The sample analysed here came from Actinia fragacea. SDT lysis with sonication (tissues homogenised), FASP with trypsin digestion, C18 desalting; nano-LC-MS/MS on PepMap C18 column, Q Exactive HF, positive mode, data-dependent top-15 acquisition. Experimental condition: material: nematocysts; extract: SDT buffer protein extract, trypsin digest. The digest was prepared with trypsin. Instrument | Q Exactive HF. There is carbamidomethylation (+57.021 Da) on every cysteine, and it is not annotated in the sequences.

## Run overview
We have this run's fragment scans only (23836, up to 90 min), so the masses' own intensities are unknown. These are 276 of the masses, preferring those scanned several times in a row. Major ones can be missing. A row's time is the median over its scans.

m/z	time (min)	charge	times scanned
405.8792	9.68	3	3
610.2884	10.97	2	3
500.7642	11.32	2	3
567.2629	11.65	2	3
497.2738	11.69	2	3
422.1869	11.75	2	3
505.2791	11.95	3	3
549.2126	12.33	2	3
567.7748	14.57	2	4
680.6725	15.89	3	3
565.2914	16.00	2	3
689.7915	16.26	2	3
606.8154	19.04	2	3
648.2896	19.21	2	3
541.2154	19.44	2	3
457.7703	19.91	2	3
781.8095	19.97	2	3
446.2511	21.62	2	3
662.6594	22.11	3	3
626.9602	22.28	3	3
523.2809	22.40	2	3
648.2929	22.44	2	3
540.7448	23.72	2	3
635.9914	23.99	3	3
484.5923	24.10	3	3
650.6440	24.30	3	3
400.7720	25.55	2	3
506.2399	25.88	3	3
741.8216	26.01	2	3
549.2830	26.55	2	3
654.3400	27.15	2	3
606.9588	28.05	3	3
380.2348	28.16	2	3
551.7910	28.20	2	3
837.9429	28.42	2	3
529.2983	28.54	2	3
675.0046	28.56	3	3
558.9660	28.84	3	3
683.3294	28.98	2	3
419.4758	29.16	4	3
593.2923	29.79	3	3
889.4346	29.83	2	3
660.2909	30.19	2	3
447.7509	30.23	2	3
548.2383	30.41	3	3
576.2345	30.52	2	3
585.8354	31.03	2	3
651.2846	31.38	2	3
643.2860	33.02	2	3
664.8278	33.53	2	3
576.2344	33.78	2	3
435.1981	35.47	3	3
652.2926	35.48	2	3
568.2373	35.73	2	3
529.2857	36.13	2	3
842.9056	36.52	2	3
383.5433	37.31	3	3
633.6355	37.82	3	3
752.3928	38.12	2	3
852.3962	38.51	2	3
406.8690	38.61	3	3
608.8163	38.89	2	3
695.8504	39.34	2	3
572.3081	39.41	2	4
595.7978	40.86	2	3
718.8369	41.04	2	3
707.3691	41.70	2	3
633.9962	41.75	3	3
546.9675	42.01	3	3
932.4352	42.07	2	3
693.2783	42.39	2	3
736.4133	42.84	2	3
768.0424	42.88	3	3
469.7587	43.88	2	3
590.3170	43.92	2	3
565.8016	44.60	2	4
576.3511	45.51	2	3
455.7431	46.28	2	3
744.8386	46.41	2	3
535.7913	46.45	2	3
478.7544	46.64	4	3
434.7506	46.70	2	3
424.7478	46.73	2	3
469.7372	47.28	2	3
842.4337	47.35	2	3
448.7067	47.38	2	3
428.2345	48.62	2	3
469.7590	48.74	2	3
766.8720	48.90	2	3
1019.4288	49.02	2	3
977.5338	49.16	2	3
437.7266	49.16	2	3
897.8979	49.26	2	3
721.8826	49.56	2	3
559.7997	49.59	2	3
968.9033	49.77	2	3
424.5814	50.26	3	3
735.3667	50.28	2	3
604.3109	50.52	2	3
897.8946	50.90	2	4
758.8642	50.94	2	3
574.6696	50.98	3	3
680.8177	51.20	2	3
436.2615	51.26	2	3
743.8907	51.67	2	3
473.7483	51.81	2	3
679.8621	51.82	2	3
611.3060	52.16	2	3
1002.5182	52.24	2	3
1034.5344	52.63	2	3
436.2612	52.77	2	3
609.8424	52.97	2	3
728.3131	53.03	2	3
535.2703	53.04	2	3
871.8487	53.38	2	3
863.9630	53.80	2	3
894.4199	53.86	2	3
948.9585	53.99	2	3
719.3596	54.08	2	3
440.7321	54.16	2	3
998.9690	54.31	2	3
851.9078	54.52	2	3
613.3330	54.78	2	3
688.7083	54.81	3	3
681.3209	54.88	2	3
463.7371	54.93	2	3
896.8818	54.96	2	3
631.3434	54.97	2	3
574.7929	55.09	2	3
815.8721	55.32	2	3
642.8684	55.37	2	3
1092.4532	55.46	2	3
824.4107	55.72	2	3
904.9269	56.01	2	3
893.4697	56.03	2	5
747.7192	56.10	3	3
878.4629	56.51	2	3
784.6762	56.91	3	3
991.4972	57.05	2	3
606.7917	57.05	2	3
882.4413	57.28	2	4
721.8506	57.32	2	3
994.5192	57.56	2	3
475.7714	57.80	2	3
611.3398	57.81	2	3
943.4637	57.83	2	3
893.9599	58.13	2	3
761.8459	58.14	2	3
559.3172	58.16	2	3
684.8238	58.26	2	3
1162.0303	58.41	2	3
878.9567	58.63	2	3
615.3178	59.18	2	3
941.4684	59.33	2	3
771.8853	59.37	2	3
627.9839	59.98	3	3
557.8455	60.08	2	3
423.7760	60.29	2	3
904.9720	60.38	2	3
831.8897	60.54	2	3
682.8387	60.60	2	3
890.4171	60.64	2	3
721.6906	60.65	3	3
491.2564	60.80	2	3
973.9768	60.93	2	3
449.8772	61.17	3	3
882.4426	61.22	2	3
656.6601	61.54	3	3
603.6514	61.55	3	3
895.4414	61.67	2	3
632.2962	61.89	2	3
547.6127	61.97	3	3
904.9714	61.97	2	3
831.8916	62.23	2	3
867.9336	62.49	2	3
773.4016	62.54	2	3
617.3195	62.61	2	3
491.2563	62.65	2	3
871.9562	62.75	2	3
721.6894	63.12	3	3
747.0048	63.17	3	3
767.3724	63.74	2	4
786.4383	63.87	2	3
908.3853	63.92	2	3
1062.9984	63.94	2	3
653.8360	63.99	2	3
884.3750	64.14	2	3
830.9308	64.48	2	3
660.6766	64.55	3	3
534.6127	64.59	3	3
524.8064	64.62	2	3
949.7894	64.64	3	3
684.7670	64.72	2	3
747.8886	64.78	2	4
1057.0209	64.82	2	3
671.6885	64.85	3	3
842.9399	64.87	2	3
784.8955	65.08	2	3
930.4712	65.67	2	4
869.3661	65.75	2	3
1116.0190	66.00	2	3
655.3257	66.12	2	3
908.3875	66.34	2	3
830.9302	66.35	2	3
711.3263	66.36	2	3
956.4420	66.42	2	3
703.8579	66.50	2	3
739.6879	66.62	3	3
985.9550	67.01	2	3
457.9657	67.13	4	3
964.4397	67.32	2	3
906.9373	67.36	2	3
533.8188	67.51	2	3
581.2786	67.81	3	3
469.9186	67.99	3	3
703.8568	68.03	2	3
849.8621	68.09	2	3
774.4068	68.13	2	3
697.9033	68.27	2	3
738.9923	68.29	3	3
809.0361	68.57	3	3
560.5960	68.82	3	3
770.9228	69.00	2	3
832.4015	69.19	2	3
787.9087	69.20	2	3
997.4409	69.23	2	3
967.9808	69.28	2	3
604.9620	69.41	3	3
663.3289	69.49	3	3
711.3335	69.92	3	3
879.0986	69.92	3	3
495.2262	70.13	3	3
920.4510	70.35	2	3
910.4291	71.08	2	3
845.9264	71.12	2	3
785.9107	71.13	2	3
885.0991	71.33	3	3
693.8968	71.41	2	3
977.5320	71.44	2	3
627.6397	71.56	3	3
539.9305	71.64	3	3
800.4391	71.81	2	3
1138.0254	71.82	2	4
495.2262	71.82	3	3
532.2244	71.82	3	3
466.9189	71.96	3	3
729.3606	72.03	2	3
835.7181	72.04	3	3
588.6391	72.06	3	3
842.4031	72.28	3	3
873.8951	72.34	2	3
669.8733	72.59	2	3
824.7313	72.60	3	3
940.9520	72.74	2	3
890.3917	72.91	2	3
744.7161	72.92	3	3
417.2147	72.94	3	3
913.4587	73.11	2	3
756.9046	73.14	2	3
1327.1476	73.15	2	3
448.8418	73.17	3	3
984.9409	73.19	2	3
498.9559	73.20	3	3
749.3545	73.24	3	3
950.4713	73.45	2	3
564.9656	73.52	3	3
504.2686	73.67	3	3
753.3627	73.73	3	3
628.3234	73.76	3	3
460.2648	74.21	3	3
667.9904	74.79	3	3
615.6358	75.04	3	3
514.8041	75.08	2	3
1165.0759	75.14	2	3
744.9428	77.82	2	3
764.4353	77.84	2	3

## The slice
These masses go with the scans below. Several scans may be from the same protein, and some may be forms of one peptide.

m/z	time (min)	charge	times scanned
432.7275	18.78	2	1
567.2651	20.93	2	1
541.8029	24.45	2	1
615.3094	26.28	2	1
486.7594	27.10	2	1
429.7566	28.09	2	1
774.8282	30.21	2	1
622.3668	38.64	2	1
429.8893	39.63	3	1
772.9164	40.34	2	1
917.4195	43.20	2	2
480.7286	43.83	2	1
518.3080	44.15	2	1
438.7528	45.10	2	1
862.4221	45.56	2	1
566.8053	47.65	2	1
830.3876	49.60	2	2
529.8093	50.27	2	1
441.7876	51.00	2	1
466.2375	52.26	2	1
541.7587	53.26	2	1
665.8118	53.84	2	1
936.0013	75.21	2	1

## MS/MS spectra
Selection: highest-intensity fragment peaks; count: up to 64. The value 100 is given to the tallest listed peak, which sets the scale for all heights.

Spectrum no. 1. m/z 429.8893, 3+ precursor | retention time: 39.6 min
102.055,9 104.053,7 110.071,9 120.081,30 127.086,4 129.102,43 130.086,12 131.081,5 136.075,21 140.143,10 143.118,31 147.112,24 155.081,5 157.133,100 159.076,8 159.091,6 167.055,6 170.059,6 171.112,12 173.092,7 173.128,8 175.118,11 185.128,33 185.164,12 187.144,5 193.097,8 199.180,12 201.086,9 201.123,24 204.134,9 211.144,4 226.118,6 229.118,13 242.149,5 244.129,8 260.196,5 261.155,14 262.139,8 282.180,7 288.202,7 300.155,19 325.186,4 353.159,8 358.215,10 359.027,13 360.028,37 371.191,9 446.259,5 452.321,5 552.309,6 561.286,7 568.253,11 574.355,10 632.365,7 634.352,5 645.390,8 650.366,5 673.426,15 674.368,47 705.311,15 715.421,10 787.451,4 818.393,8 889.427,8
Potential peptides: {"VADLAIHFCNK": "99%"}
Source protein: T-complex protein 1 subunit theta (LOC116290694, A0A6P8HB09, Actinia tenebrosa)
Explained peaks:
mz,ion
129.10,y1-H2O
143.12,a2
120.08,F immonium
147.11,y1
300.16,ADL internal
705.31,y5
261.16,y2
130.09,y1-NH3
171.11,b2
568.25,y4
110.07,H immonium
371.19,ADLA internal
244.13,y2-NH3
353.16,y5(2+)
818.39,y6
889.43,y7
131.08,y2(2+)

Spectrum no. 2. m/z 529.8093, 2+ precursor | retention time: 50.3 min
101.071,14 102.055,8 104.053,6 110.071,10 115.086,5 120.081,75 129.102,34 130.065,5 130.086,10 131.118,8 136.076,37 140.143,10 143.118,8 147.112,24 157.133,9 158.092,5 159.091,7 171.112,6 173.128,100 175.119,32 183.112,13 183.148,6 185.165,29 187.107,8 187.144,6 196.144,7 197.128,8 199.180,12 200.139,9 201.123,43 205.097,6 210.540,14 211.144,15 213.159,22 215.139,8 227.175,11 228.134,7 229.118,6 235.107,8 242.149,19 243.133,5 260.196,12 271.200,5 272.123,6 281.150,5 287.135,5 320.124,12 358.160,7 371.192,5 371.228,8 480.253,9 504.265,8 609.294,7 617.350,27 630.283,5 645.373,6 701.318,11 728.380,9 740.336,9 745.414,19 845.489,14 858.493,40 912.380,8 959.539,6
Potential peptides: {"TVLQLDELK": "99%"}
Source protein: Exosome RNA helicase MTR4 (LOC116289174, A0A6P8HH67, Actinia tenebrosa)
Explained peaks:
mz,ion
173.13,a2
201.12,b2
858.49,y7
129.10,y1-H2O
617.35,y5
147.11,y1
745.41,y6
101.07,Q immonium
183.11,b2-H2O
260.20,y2
130.09,y1-NH3
728.38,y6-NH3
102.06,E immonium
504.27,y4
371.23,y3-H2O
358.16,LDE internal

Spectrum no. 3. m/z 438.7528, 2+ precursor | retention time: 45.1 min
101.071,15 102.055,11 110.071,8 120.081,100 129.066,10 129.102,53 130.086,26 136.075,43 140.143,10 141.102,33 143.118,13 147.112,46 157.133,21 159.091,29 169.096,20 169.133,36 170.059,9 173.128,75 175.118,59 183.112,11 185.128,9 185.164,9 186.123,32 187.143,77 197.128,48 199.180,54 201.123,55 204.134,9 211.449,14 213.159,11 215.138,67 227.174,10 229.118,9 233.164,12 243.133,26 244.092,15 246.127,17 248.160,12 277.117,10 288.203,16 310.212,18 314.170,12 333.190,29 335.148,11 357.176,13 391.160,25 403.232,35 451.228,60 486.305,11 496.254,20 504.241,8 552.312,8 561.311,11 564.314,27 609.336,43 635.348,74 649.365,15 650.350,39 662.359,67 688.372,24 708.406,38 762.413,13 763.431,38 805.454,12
Potential peptides: {"APVLYWK": "99%"}
Source protein: Peroxisomal sarcosine oxidase-like (LOC116300297, A0A6P8IE87, Actinia tenebrosa)
Explained peaks:
mz,ion
129.10,y1-H2O
147.11,y1
136.08,Y immonium
609.34,y4
708.41,y5
403.23,y6(2+)
141.10,a2
159.09,W immonium
333.19,y2
130.09,y1-NH3
169.10,b2
496.25,y3
310.21,PVL internal
805.45,y6

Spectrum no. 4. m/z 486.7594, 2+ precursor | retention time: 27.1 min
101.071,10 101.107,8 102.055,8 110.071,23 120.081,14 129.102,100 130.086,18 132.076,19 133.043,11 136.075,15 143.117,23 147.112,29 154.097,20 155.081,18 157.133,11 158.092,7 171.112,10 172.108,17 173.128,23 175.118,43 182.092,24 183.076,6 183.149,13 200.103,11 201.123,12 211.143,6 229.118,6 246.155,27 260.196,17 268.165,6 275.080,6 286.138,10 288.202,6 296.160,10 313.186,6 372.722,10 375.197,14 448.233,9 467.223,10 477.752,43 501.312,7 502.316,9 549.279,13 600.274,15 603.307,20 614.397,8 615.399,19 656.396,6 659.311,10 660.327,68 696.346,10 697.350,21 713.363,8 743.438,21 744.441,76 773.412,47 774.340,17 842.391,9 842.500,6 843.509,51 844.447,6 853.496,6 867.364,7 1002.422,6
Potential peptides: {"QALGDIEAR": "99%"}
Source protein: Syntaxin-like (LOC116289674, A0A6P8HA79, Actinia tenebrosa)
Explained peaks:
mz,ion
660.33,y6
773.41,y7
477.75,p-H2O(2+)
175.12,y1
246.16,y2
182.09,b2-H2O
603.31,y5
172.11,a2
375.20,y3
200.10,b2
296.16,b3-NH3
467.22,b5-H2O
286.14,LGD internal
101.07,a1
102.06,E immonium
158.09,y1-NH3
183.08,b2-NH3
844.45,y8
313.19,b3

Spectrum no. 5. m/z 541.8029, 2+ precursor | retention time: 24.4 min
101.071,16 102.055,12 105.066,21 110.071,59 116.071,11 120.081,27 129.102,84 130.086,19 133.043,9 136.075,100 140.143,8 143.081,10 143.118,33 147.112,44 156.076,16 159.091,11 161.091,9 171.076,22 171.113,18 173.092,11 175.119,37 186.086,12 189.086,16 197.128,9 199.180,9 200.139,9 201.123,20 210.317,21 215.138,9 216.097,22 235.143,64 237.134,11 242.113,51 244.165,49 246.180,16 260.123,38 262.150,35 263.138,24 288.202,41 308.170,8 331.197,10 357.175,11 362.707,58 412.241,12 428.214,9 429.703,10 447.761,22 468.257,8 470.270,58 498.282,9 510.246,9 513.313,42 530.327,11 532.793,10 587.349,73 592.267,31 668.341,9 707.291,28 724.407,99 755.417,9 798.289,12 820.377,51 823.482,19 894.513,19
Potential peptides: {"STAVHGLEIR": "99%"}
Source protein: Asparagine synthetase [glutamine-hydrolyzing] (LOC116301825, A0A6P8IIX7, Actinia tenebrosa)
Explained peaks:
mz,ion
724.41,y6
587.35,y5
110.07,H immonium
362.71,y6(2+)
242.11,b3-H2O
288.20,y2
260.12,b3
175.12,y1
447.76,y8(2+)
171.08,b2-H2O
894.51,y8
823.48,y7
189.09,b2
412.24,y7(2+)
102.06,E immonium
530.33,y4
532.79,p-H2O(2+)
498.28,y9(2+)
161.09,a2
308.17,AVH internal

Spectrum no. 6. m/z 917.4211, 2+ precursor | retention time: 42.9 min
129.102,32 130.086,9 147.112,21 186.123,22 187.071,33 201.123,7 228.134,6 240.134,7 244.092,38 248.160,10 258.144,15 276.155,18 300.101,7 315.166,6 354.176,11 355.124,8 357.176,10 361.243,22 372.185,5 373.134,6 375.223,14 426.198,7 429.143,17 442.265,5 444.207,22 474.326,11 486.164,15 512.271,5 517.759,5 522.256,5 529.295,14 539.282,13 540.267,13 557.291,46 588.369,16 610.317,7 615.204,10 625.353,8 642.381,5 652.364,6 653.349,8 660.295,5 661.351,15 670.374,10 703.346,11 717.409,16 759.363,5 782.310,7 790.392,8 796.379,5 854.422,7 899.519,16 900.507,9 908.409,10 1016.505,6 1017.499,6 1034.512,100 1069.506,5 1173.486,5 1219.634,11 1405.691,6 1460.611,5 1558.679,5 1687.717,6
Potential peptides: unassigned

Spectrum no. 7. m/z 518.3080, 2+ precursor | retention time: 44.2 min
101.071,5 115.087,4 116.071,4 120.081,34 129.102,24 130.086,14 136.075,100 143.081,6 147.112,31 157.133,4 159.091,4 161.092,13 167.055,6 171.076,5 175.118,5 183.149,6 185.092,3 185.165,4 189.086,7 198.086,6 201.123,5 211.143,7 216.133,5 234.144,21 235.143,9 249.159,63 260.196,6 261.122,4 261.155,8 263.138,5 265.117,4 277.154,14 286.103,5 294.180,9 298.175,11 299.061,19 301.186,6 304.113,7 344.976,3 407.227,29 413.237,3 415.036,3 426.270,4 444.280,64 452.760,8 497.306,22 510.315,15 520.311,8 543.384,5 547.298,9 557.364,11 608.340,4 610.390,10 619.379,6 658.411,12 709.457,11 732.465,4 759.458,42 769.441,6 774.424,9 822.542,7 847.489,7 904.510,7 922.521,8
Potential peptides: {"LYTTLPISK": "99%"}
Source protein: Eukaryotic translation initiation factor 3 subunit L (LOC116289551, A0A6P8H9Y3, Actinia tenebrosa)
Explained peaks:
mz,ion
136.08,Y immonium
444.28,y4
249.16,a2
759.46,y7
147.11,y1
129.10,y1-H2O
234.14,y2
277.15,b2
130.09,y1-NH3
658.41,y6
557.36,y5
298.18,PIS internal
922.52,y8
452.76,y8-H2O(2+)
904.51,y8-H2O
211.14,LP internal
183.15,LP-CO internal
201.12,IS internal
216.13,y2-H2O
426.27,y4-H2O
265.12,YT internal
413.24,TTLP internal

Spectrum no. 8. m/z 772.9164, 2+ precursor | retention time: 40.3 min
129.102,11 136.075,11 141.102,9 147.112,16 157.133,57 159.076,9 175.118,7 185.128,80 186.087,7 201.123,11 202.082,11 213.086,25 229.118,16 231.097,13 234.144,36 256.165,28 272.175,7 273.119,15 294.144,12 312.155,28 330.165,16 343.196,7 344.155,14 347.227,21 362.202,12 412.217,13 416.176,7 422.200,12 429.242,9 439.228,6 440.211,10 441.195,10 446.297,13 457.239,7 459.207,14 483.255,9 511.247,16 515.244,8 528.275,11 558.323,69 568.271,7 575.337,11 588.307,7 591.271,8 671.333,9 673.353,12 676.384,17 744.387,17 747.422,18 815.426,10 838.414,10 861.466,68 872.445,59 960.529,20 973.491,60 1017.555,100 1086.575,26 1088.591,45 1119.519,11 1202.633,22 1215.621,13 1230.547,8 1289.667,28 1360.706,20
Potential peptides: {"ALASNAGVNATEVISK": "99%"}
Source protein: T-complex protein 1 subunit theta (LOC116290694, A0A6P8HB09, Actinia tenebrosa)
Explained peaks:
mz,ion
1017.56,y10
185.13,b2
861.47,y8
157.13,a2
1088.59,y11
234.14,y2
256.17,b3
312.16,TEV-H2O internal
1289.67,y13
213.09,TE-H2O internal
1202.63,y12
347.23,y3
1360.71,y14
960.53,y9
747.42,y7
676.38,y6
147.11,y1
229.12,EV internal
511.25,b6-NH3
330.17,TEV internal
273.12,ASN internal
344.16,ASNA internal
446.30,y4
231.10,TE internal
575.34,y5
201.12,IS internal
528.28,b6
129.10,y1-H2O
202.08,SN internal
440.21,b5-NH3
159.08,AS internal
429.24,a5
343.20,b4
457.24,b5
416.18,NATE internal
568.27,b7-NH3
186.09,NA internal
439.23,b5-H2O

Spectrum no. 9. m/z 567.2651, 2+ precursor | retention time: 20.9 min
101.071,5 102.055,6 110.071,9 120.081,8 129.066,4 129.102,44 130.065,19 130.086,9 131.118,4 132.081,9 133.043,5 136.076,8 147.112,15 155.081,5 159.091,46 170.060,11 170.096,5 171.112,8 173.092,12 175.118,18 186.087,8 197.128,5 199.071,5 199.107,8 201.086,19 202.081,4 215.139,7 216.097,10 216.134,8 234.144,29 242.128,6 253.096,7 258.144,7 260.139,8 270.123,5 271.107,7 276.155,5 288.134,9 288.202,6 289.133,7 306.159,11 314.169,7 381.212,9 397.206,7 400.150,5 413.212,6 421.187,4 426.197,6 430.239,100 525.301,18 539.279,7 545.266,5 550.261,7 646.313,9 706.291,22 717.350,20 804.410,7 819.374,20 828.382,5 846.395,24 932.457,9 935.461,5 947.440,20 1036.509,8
Potential peptides: {"WTEATDPSAR": "99%"}
Source protein: Asparagine synthetase [glutamine-hydrolyzing] (LOC116301825, A0A6P8IIX7, Actinia tenebrosa)
Explained peaks:
mz,ion
430.24,y4
159.09,W immonium
846.40,y8
947.44,y9
717.35,y7
175.12,y1
646.31,y6
288.13,b2
260.14,a2
102.06,E immonium
413.21,y4-NH3
270.12,b2-H2O
545.27,y5
828.38,y8-H2O

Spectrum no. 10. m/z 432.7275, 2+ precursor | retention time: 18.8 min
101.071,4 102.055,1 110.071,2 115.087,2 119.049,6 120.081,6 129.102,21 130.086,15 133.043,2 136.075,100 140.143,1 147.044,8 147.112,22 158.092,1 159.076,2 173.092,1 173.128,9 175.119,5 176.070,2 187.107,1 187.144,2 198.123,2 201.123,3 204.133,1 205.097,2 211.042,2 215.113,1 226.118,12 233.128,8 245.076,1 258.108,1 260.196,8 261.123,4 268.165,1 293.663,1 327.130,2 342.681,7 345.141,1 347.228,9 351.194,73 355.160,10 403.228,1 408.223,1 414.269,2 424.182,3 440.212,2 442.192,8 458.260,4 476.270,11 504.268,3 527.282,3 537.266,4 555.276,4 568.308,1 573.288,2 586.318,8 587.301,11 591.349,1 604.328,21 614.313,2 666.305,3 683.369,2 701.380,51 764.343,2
Potential peptides: {"YPQESLK": "99%"}
Source protein: Uncharacterized protein LOC116295133 (LOC116295133, A0A6P8I1G1, Actinia tenebrosa)
Explained peaks:
mz,ion
136.08,Y immonium
351.19,y6(2+)
701.38,y6
147.11,y1
129.10,y1-H2O
604.33,y5
130.09,y1-NH3
226.12,PQ internal
587.30,y5-NH3
476.27,y4
355.16,PQE internal
347.23,y3
173.13,SL-CO internal
260.20,y2
442.19,PQES internal
586.32,y5-H2O
233.13,a2
342.68,y6-NH3(2+)
555.28,PQESL internal
458.26,y4-H2O
261.12,b2
101.07,Q immonium
201.12,SL internal
198.12,PQ-CO internal
327.13,QES-H2O internal
683.37,y6-H2O
293.66,y5-H2O(2+)
102.06,E immonium
345.14,QES internal
258.11,QE internal

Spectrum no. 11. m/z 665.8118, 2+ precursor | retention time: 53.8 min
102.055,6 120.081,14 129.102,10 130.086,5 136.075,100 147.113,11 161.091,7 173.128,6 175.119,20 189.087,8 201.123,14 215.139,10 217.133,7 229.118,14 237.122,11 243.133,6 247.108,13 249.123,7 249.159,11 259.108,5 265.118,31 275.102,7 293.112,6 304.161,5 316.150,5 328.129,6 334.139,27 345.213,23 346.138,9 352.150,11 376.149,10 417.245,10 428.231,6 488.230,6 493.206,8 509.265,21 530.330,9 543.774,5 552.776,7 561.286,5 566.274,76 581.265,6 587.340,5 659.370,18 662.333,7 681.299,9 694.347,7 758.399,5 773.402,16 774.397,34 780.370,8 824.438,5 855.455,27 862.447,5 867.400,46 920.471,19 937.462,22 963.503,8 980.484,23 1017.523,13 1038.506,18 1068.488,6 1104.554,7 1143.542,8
Potential peptides: {"EYTYDELLER": "99%"}
Source protein: Eukaryotic translation initiation factor 2 subunit 2 (LOC116302125, A0A6P8IKC1, Actinia tenebrosa)
Explained peaks:
mz,ion
136.08,Y immonium
774.40,y6
265.12,a2
937.46,y7
175.12,y1
1038.51,y8
659.37,y5
417.25,y3
376.15,b3-H2O
530.33,y4
275.10,b2-H2O
102.06,a1
293.11,b2
304.16,y2

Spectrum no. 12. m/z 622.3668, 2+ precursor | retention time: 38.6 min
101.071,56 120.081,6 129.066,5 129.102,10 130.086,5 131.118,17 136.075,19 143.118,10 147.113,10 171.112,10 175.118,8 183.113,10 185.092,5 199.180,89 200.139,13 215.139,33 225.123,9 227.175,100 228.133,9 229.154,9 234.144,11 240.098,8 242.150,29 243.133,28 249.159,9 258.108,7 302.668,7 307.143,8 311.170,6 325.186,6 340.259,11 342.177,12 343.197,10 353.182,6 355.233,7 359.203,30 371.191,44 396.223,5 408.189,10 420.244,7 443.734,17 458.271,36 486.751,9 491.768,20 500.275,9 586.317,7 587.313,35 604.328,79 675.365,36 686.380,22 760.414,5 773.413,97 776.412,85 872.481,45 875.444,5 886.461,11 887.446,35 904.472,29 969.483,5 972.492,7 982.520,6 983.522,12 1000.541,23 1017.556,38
Potential peptides: {"LLLQTAPSSVSK": "99%"}
Source protein: Uncharacterized protein LOC116303761 (LOC116303761, A0A6P8IQM1, Actinia tenebrosa)
Explained peaks:
mz,ion
227.18,b2
199.18,a2
776.41,y8
604.33,y6
101.07,Q immonium
371.19,PSSV internal
1017.56,y10
675.37,y7
887.45,y9-NH3
904.47,y9
242.15,LQ internal
443.73,y9-H2O(2+)
886.46,y9-H2O
234.14,y2
340.26,b3
343.20,LQT internal
147.11,y1
129.10,y1-H2O
500.28,y10-H2O(2+)
355.23,LLQ internal
420.24,y4
302.67,y6(2+)
586.32,y6-H2O
325.19,LQT-H2O internal
130.09,y1-NH3
185.09,PS internal

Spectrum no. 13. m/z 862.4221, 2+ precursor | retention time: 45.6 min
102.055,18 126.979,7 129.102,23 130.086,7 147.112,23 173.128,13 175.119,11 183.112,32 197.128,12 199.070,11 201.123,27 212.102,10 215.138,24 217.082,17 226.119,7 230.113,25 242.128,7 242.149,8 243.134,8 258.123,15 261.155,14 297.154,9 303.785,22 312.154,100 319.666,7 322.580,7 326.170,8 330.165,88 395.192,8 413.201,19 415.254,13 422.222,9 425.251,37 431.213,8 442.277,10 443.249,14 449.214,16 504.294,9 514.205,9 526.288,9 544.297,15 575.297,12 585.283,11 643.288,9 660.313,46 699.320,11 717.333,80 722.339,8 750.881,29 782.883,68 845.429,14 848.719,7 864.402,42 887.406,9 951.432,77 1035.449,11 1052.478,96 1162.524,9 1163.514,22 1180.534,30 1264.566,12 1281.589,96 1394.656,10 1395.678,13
Potential peptides: {"LSEITQTSFGPNGMNK": "99%"}
Source protein: T-complex protein 1 subunit theta (LOC116290694, A0A6P8HB09, Actinia tenebrosa)
Explained peaks:
mz,ion
312.15,b3-H2O
1052.48,y10
1281.59,y12
330.17,b3
717.33,y7
951.43,y9
660.31,y6
864.40,y8
183.11,b2-H2O
1180.53,y11
201.12,b2
230.11,TQ internal
215.14,IT internal
129.10,y1-H2O
147.11,y1
1163.51,y11-NH3
102.06,E immonium
217.08,SE internal
449.21,y4
544.30,b5
261.16,y2
443.25,b4
173.13,a2
415.25,a4
1264.57,y12-NH3
197.13,IT-H2O internal
1035.45,y10-NH3
199.07,SE-H2O internal
212.10,PN internal
1394.66,y13
514.21,PNGMN internal
526.29,b5-H2O
643.29,y6-NH3
1162.52,y11-H2O
243.13,EI internal
431.21,SEIT internal
130.09,y1-NH3

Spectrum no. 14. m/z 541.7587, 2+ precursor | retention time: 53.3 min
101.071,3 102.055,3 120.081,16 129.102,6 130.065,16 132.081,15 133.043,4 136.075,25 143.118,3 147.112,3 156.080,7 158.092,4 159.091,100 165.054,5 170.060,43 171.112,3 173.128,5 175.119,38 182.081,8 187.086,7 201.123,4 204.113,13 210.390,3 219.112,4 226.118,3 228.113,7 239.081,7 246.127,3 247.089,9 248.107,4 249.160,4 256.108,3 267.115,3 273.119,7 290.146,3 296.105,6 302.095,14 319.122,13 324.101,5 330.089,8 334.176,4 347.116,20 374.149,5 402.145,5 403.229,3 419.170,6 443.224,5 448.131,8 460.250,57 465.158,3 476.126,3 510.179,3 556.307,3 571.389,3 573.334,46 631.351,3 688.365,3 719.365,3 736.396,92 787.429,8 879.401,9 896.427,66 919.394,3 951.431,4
Potential peptides: {"WCYLGLDR": "99%"}
Source protein: Uncharacterized protein LOC116307463 (LOC116307463, A0A6P8J9S9, Actinia tenebrosa)
Explained peaks:
mz,ion
159.09,W immonium
736.40,y6
896.43,y7
460.25,y4
573.33,y5
175.12,y1
136.08,Y immonium
347.12,b2
319.12,a2
879.40,y7-NH3
273.12,y2-NH3
296.11,CY-CO internal
324.10,CY internal
443.22,y4-NH3
133.04,C(cam) immonium
334.18,YLG internal
158.09,y1-NH3
290.15,y2
403.23,y3
143.12,LG-CO internal
556.31,y5-NH3
171.11,LG internal
719.37,y6-NH3
510.18,b3

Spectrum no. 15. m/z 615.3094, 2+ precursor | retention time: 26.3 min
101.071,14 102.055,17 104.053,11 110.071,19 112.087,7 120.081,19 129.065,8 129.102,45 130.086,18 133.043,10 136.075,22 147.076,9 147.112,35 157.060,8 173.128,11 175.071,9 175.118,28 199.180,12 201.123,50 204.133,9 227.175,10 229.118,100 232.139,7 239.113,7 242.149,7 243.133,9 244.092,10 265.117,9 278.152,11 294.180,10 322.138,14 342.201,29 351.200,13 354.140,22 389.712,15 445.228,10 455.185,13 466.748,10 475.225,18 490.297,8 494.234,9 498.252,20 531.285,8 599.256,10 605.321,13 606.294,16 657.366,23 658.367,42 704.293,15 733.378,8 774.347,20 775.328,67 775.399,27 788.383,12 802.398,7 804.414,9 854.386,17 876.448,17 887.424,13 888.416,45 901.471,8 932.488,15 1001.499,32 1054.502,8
Potential peptides: {"QAELQEGIEGR": "80%"}
Source protein: Coiled-coil domain-containing protein 93 (LOC116296497, A0A6P8I5W7, Actinia tenebrosa), if the peptide is right
Explained peaks:
mz,ion
175.12,y1
102.06,E immonium
606.29,p-H2O(2+)
101.07,a1
788.38,y7
901.47,y8
531.29,y5
112.09,R-NH3 immonium
232.14,y2

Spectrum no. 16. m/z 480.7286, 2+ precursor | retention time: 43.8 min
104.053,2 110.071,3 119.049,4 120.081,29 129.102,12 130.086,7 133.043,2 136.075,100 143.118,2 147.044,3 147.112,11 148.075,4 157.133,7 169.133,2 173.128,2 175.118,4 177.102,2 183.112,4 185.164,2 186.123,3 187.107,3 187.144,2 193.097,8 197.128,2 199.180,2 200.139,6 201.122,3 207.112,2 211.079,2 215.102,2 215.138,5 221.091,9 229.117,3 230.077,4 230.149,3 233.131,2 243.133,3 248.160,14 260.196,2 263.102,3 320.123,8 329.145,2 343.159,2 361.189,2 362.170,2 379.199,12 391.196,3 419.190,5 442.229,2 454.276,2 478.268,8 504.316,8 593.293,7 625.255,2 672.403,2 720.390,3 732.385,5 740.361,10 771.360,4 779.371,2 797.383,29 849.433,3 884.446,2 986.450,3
Potential peptides: {"YGFDVMTK": "99%"}
Source protein: Asparagine synthetase [glutamine-hydrolyzing] (LOC116301825, A0A6P8IIX7, Actinia tenebrosa)
Explained peaks:
mz,ion
136.08,Y immonium
120.08,F immonium
797.38,y7
248.16,y2
129.10,y1-H2O
379.20,y3
147.11,y1
740.36,y6
221.09,b2
193.10,a2
320.12,GFD internal
478.27,y4
593.29,y5
130.09,y1-NH3
419.19,GFDV internal
230.15,y2-H2O
187.11,DV-CO internal
263.10,FD internal
362.17,y3-NH3
779.37,y7-H2O
104.05,M immonium
215.10,DV internal
361.19,y3-H2O

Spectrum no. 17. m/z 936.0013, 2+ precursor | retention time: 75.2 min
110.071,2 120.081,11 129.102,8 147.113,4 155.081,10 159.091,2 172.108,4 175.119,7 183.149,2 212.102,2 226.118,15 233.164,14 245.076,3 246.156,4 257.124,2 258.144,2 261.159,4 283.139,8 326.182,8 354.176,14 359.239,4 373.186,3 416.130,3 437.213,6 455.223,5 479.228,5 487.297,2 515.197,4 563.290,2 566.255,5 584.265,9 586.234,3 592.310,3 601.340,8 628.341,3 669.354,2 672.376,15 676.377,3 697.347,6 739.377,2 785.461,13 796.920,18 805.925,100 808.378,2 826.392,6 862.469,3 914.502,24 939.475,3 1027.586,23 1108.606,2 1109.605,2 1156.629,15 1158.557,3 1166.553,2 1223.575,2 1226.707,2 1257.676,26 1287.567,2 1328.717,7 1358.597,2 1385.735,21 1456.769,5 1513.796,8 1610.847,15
Potential peptides: {"FLPGAGATEIELANQIAR": "99%"}
Source protein: T-complex protein 1 subunit theta (LOC116290694, A0A6P8HB09, Actinia tenebrosa)
Explained peaks:
mz,ion
805.93,y16(2+)
1257.68,y11
914.50,y8
1027.59,y9
1385.74,y13
796.92,y16-H2O(2+)
1156.63,y10
226.12,PGA internal
672.38,y6
1610.85,y16
233.16,a2
354.18,PGAGA internal
785.46,y7
120.08,F immonium
155.08,PG internal
283.14,PGAG internal
1513.80,y15
601.34,y5
175.12,y1
1328.72,y12
1456.77,y14
455.22,PGAGAT internal
261.16,b2
359.24,y3
246.16,y2
862.47,y17(2+)
257.12,GAGA internal
487.30,y4

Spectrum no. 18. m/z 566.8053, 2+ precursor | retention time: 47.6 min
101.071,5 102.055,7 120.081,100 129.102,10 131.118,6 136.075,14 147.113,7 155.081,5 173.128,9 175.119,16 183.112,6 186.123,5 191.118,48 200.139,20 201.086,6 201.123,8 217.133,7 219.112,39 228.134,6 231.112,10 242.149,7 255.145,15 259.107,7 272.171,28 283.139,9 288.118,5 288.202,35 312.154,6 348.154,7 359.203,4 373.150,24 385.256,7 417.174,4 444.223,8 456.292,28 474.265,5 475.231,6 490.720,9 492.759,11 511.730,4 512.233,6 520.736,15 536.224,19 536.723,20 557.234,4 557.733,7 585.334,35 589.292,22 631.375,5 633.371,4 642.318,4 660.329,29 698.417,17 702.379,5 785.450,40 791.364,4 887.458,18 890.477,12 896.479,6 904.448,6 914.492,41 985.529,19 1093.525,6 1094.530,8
Potential peptides: {"FAESLEAIPR": "99%"}
Source protein: T-complex protein 1 subunit theta (LOC116290694, A0A6P8HB09, Actinia tenebrosa)
Explained peaks:
mz,ion
120.08,F immonium
191.12,a2
914.49,y8
785.45,y7
219.11,b2
585.33,y5
272.17,y2
456.29,y4
985.53,y9
698.42,y6
175.12,y1
255.15,y2-NH3
173.13,SL-CO internal
201.12,SL internal
385.26,y3
102.06,E immonium
348.15,b3
201.09,AE internal
183.11,SL-H2O internal
896.48,y8-H2O
288.12,AES internal
417.17,b4-H2O

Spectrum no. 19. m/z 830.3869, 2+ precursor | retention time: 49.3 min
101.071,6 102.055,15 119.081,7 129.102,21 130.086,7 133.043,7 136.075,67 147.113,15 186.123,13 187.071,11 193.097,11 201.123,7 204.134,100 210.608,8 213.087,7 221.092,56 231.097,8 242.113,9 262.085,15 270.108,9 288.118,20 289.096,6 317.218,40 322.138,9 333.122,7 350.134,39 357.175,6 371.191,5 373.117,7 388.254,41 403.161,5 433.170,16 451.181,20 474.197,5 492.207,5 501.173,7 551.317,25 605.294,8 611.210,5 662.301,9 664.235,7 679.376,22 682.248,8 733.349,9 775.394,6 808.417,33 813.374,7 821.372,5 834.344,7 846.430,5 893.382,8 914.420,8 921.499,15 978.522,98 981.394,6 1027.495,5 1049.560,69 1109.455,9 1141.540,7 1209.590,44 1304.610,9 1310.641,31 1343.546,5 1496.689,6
Potential peptides: {"YGETCAGLEQYAIGK": "99%"}
Source protein: T-complex protein 1 subunit theta (LOC116290694, A0A6P8HB09, Actinia tenebrosa)
Explained peaks:
mz,ion
204.13,y2
978.52,y9
1049.56,y10
136.08,Y immonium
221.09,b2
1209.59,y11
388.25,y4
317.22,y3
350.13,b3
808.42,y7
1310.64,y12
551.32,y5
679.38,y6
129.10,y1-H2O
451.18,b4
288.12,GET internal
433.17,b4-H2O
262.09,TC internal
147.11,y1
921.50,y8
102.06,E immonium
186.12,y2-H2O
187.07,GE internal
193.10,a2
270.11,GET-H2O internal
322.14,a3
1109.46,b10
605.29,y11(2+)
231.10,ET internal
682.25,b6
834.34,b8-H2O
213.09,ET-H2O internal
333.12,TCA internal
133.04,C(cam) immonium
664.24,b6-H2O
130.09,y1-NH3
289.10,CAG internal
1496.69,y14
101.07,Q immonium
981.39,b9
1343.55,b12
492.21,EQYA internal
371.19,LEQ internal
821.37,p-H2O(2+)
611.21,b5
Likely interfering peptide: DIQYNLTTETSYGR/2 at m/z 830.90, with b3 357.18, y7 813.37, y8 914.42, y9 1027.50, y10 1141.54, y11 1304.61

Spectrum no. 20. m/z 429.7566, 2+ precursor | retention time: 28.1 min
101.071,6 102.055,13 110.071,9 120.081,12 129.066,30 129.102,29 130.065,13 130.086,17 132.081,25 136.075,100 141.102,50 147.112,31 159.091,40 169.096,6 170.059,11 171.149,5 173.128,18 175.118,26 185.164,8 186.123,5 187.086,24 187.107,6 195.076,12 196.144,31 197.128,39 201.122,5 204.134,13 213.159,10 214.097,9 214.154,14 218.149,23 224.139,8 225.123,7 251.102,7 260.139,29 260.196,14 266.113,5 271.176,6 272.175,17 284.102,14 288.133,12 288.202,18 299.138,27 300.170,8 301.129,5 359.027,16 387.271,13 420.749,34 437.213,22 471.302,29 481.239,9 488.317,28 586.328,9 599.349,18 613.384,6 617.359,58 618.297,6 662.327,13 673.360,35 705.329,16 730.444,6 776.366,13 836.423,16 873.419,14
Potential peptides: {"QIETVLR": "98%"}
Source protein: Eukaryotic translation initiation factor 2 subunit 2 (LOC116302125, A0A6P8IKC1, Actinia tenebrosa)
Explained peaks:
mz,ion
617.36,y5
420.75,p-H2O(2+)
488.32,y4
175.12,y1
288.20,y2
599.35,y5-H2O
214.15,a2
102.06,E immonium
387.27,y3
224.14,b2-H2O
225.12,b2-NH3
730.44,y6
271.18,y2-NH3
101.07,a1
Likely interfering peptide: TWYYSDARPK/3 at m/z 429.55, with y1 147.11, b2 288.13, y4 471.30, y5 586.33, y6 673.36, y7 836.42

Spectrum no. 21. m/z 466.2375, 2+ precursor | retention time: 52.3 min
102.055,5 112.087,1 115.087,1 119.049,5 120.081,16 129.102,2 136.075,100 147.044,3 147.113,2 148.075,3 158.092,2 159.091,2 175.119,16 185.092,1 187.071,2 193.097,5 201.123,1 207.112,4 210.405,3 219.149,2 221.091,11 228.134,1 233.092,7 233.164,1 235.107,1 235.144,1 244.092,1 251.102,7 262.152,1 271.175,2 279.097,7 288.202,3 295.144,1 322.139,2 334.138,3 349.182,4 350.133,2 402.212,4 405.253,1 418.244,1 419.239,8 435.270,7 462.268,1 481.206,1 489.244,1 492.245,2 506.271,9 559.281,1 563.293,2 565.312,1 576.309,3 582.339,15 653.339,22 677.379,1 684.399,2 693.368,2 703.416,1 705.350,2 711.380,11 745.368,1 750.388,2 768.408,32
Potential peptides: {"YGEFFIR": "99%"}
Source protein: Eukaryotic translation initiation factor 3 subunit L (LOC116289551, A0A6P8H9Y3, Actinia tenebrosa)
Explained peaks:
mz,ion
136.08,Y immonium
768.41,y6
120.08,F immonium
175.12,y1
582.34,y4
711.38,y5
221.09,b2
435.27,y3
102.06,E immonium
193.10,a2
288.20,y2
334.14,GEF internal
350.13,b3
271.18,y2-NH3
158.09,y1-NH3
187.07,GE internal
750.39,y6-H2O
322.14,a3
693.37,y5-H2O
418.24,y3-NH3
481.21,GEFF internal
295.14,FF internal
112.09,R-NH3 immonium
565.31,y4-NH3

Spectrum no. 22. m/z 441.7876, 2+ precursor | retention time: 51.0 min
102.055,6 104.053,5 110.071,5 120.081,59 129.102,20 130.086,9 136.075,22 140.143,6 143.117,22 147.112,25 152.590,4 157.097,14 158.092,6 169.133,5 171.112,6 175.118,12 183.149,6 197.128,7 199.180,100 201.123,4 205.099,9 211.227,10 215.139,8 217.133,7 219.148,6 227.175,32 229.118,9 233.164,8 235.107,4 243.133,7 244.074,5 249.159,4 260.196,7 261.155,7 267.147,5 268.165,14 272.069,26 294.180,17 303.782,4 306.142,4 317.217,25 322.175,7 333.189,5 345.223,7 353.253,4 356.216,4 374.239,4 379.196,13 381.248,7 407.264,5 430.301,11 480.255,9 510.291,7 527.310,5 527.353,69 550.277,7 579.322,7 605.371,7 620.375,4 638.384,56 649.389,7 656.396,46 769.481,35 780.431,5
Potential peptides: {"LLEPLGLK": "99%"}
Source protein: Peroxisomal sarcosine oxidase-like (LOC116300297, A0A6P8IE87, Actinia tenebrosa)
Explained peaks:
mz,ion
199.18,a2
527.35,y5
638.38,y6-H2O
656.40,y6
769.48,y7
227.18,b2
147.11,y1
317.22,y3
143.12,LG-CO internal
129.10,y1-H2O
268.17,PLG internal
430.30,y4
130.09,y1-NH3
215.14,LE-CO internal
260.20,y2
243.13,LE internal
381.25,PLGL internal
102.06,E immonium
171.11,LG internal
356.22,b3

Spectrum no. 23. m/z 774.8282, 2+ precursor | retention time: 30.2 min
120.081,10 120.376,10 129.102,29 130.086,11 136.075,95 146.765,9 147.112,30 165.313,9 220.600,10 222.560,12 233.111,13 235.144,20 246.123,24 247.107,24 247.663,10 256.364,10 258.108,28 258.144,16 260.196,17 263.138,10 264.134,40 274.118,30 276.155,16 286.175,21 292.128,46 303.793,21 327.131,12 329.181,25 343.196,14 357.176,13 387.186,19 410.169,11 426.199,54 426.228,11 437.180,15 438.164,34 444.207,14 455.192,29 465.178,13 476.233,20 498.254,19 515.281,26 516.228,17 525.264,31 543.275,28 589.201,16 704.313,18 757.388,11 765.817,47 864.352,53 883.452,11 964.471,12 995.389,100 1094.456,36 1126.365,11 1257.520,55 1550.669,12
Potential peptides: {"QYYVMCNNAEEK": "99%"}
Source protein: RNA helicase (LOC116299229, A0A6P8I590, Actinia tenebrosa)
Explained peaks:
mz,ion
995.39,y8
136.08,Y immonium
1257.52,y10
426.20,YYV internal
864.35,y7
765.82,p-H2O(2+)
292.13,b2
264.13,a2
1094.46,y9
438.16,b3-NH3
274.12,b2-H2O
147.11,y1
129.10,y1-H2O
455.19,b3
235.14,YV-CO internal
476.23,y4
387.19,y3-H2O
704.31,y6
258.14,y2-H2O
276.16,y2
437.18,b3-H2O
327.13,YY internal
130.09,y1-NH3
263.14,YV internal

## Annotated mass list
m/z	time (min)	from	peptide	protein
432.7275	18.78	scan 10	YPQESLK	Uncharacterized protein LOC116295133 (A0A6P8I1G1)
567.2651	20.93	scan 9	WTEATDPSAR	Asparagine synthetase [glutamine-hydrolyzing] (A0A6P8IIX7)
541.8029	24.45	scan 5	STAVHGLEIR	Asparagine synthetase [glutamine-hydrolyzing] (A0A6P8IIX7)
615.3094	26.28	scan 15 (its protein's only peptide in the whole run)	QAELQEGIEGR (uncertain)	Coiled-coil domain-containing protein 93 (A0A6P8I5W7), if the peptide is right (rests on one peptide)
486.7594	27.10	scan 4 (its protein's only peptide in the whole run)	QALGDIEAR	Syntaxin-like (A0A6P8HA79) (rests on one peptide)
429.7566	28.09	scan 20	QIETVLR	Eukaryotic translation initiation factor 2 subunit 2 (A0A6P8IKC1)
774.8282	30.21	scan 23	QYYVMCNNAEEK	RNA helicase (A0A6P8I590)
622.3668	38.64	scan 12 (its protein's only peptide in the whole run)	LLLQTAPSSVSK	Uncharacterized protein LOC116303761 (A0A6P8IQM1) (rests on one peptide)
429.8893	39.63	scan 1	VADLAIHFCNK	T-complex protein 1 subunit theta (A0A6P8HB09)
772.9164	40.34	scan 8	ALASNAGVNATEVISK	T-complex protein 1 subunit theta (A0A6P8HB09)
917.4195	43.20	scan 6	unlabelled	-
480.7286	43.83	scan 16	YGFDVMTK	Asparagine synthetase [glutamine-hydrolyzing] (A0A6P8IIX7)
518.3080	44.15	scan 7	LYTTLPISK	Eukaryotic translation initiation factor 3 subunit L (A0A6P8H9Y3)
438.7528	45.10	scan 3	APVLYWK	Peroxisomal sarcosine oxidase-like (A0A6P8IE87)
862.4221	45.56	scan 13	LSEITQTSFGPNGMNK	T-complex protein 1 subunit theta (A0A6P8HB09)
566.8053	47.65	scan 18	FAESLEAIPR	T-complex protein 1 subunit theta (A0A6P8HB09)
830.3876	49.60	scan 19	YGETCAGLEQYAIGK	T-complex protein 1 subunit theta (A0A6P8HB09)
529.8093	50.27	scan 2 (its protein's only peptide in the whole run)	TVLQLDELK	Exosome RNA helicase MTR4 (A0A6P8HH67) (rests on one peptide)
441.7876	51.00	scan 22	LLEPLGLK	Peroxisomal sarcosine oxidase-like (A0A6P8IE87)
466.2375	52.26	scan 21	YGEFFIR	Eukaryotic translation initiation factor 3 subunit L (A0A6P8H9Y3)
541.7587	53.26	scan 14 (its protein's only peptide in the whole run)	WCYLGLDR	Uncharacterized protein LOC116307463 (A0A6P8J9S9) (rests on one peptide)
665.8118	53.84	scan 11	EYTYDELLER	Eukaryotic translation initiation factor 2 subunit 2 (A0A6P8IKC1)
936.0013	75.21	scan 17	FLPGAGATEIELANQIAR	T-complex protein 1 subunit theta (A0A6P8HB09)

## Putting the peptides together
- Scans 1, 8, 13, 17, 18 and 19: 6 peptides of T-complex protein 1 subunit theta (LOC116290694, A0A6P8HB09, Actinia tenebrosa). These scans cover residues 38-53, 296-306 and 407-465 of its 543 residues.
- Scans 3 and 22: 2 peptides of Peroxisomal sarcosine oxidase-like (LOC116300297, A0A6P8IE87, Actinia tenebrosa). These scans cover residues 146-153 and 161-167 of its 335 residues.
- Scans 5, 9 and 16: 3 peptides of Asparagine synthetase [glutamine-hydrolyzing] (LOC116301825, A0A6P8IIX7, Actinia tenebrosa). These scans cover residues 87-94, 406-415 and 541-550 of its 556 residues.
- Scans 7 and 21: 2 peptides of Eukaryotic translation initiation factor 3 subunit L (LOC116289551, A0A6P8H9Y3, Actinia tenebrosa). These scans cover residues 427-435 and 500-506 of its 521 residues.
- Scans 11 and 20: 2 peptides of Eukaryotic translation initiation factor 2 subunit 2 (LOC116302125, A0A6P8IKC1, Actinia tenebrosa). These scans cover residues 163-172 and 256-262 of its 323 residues.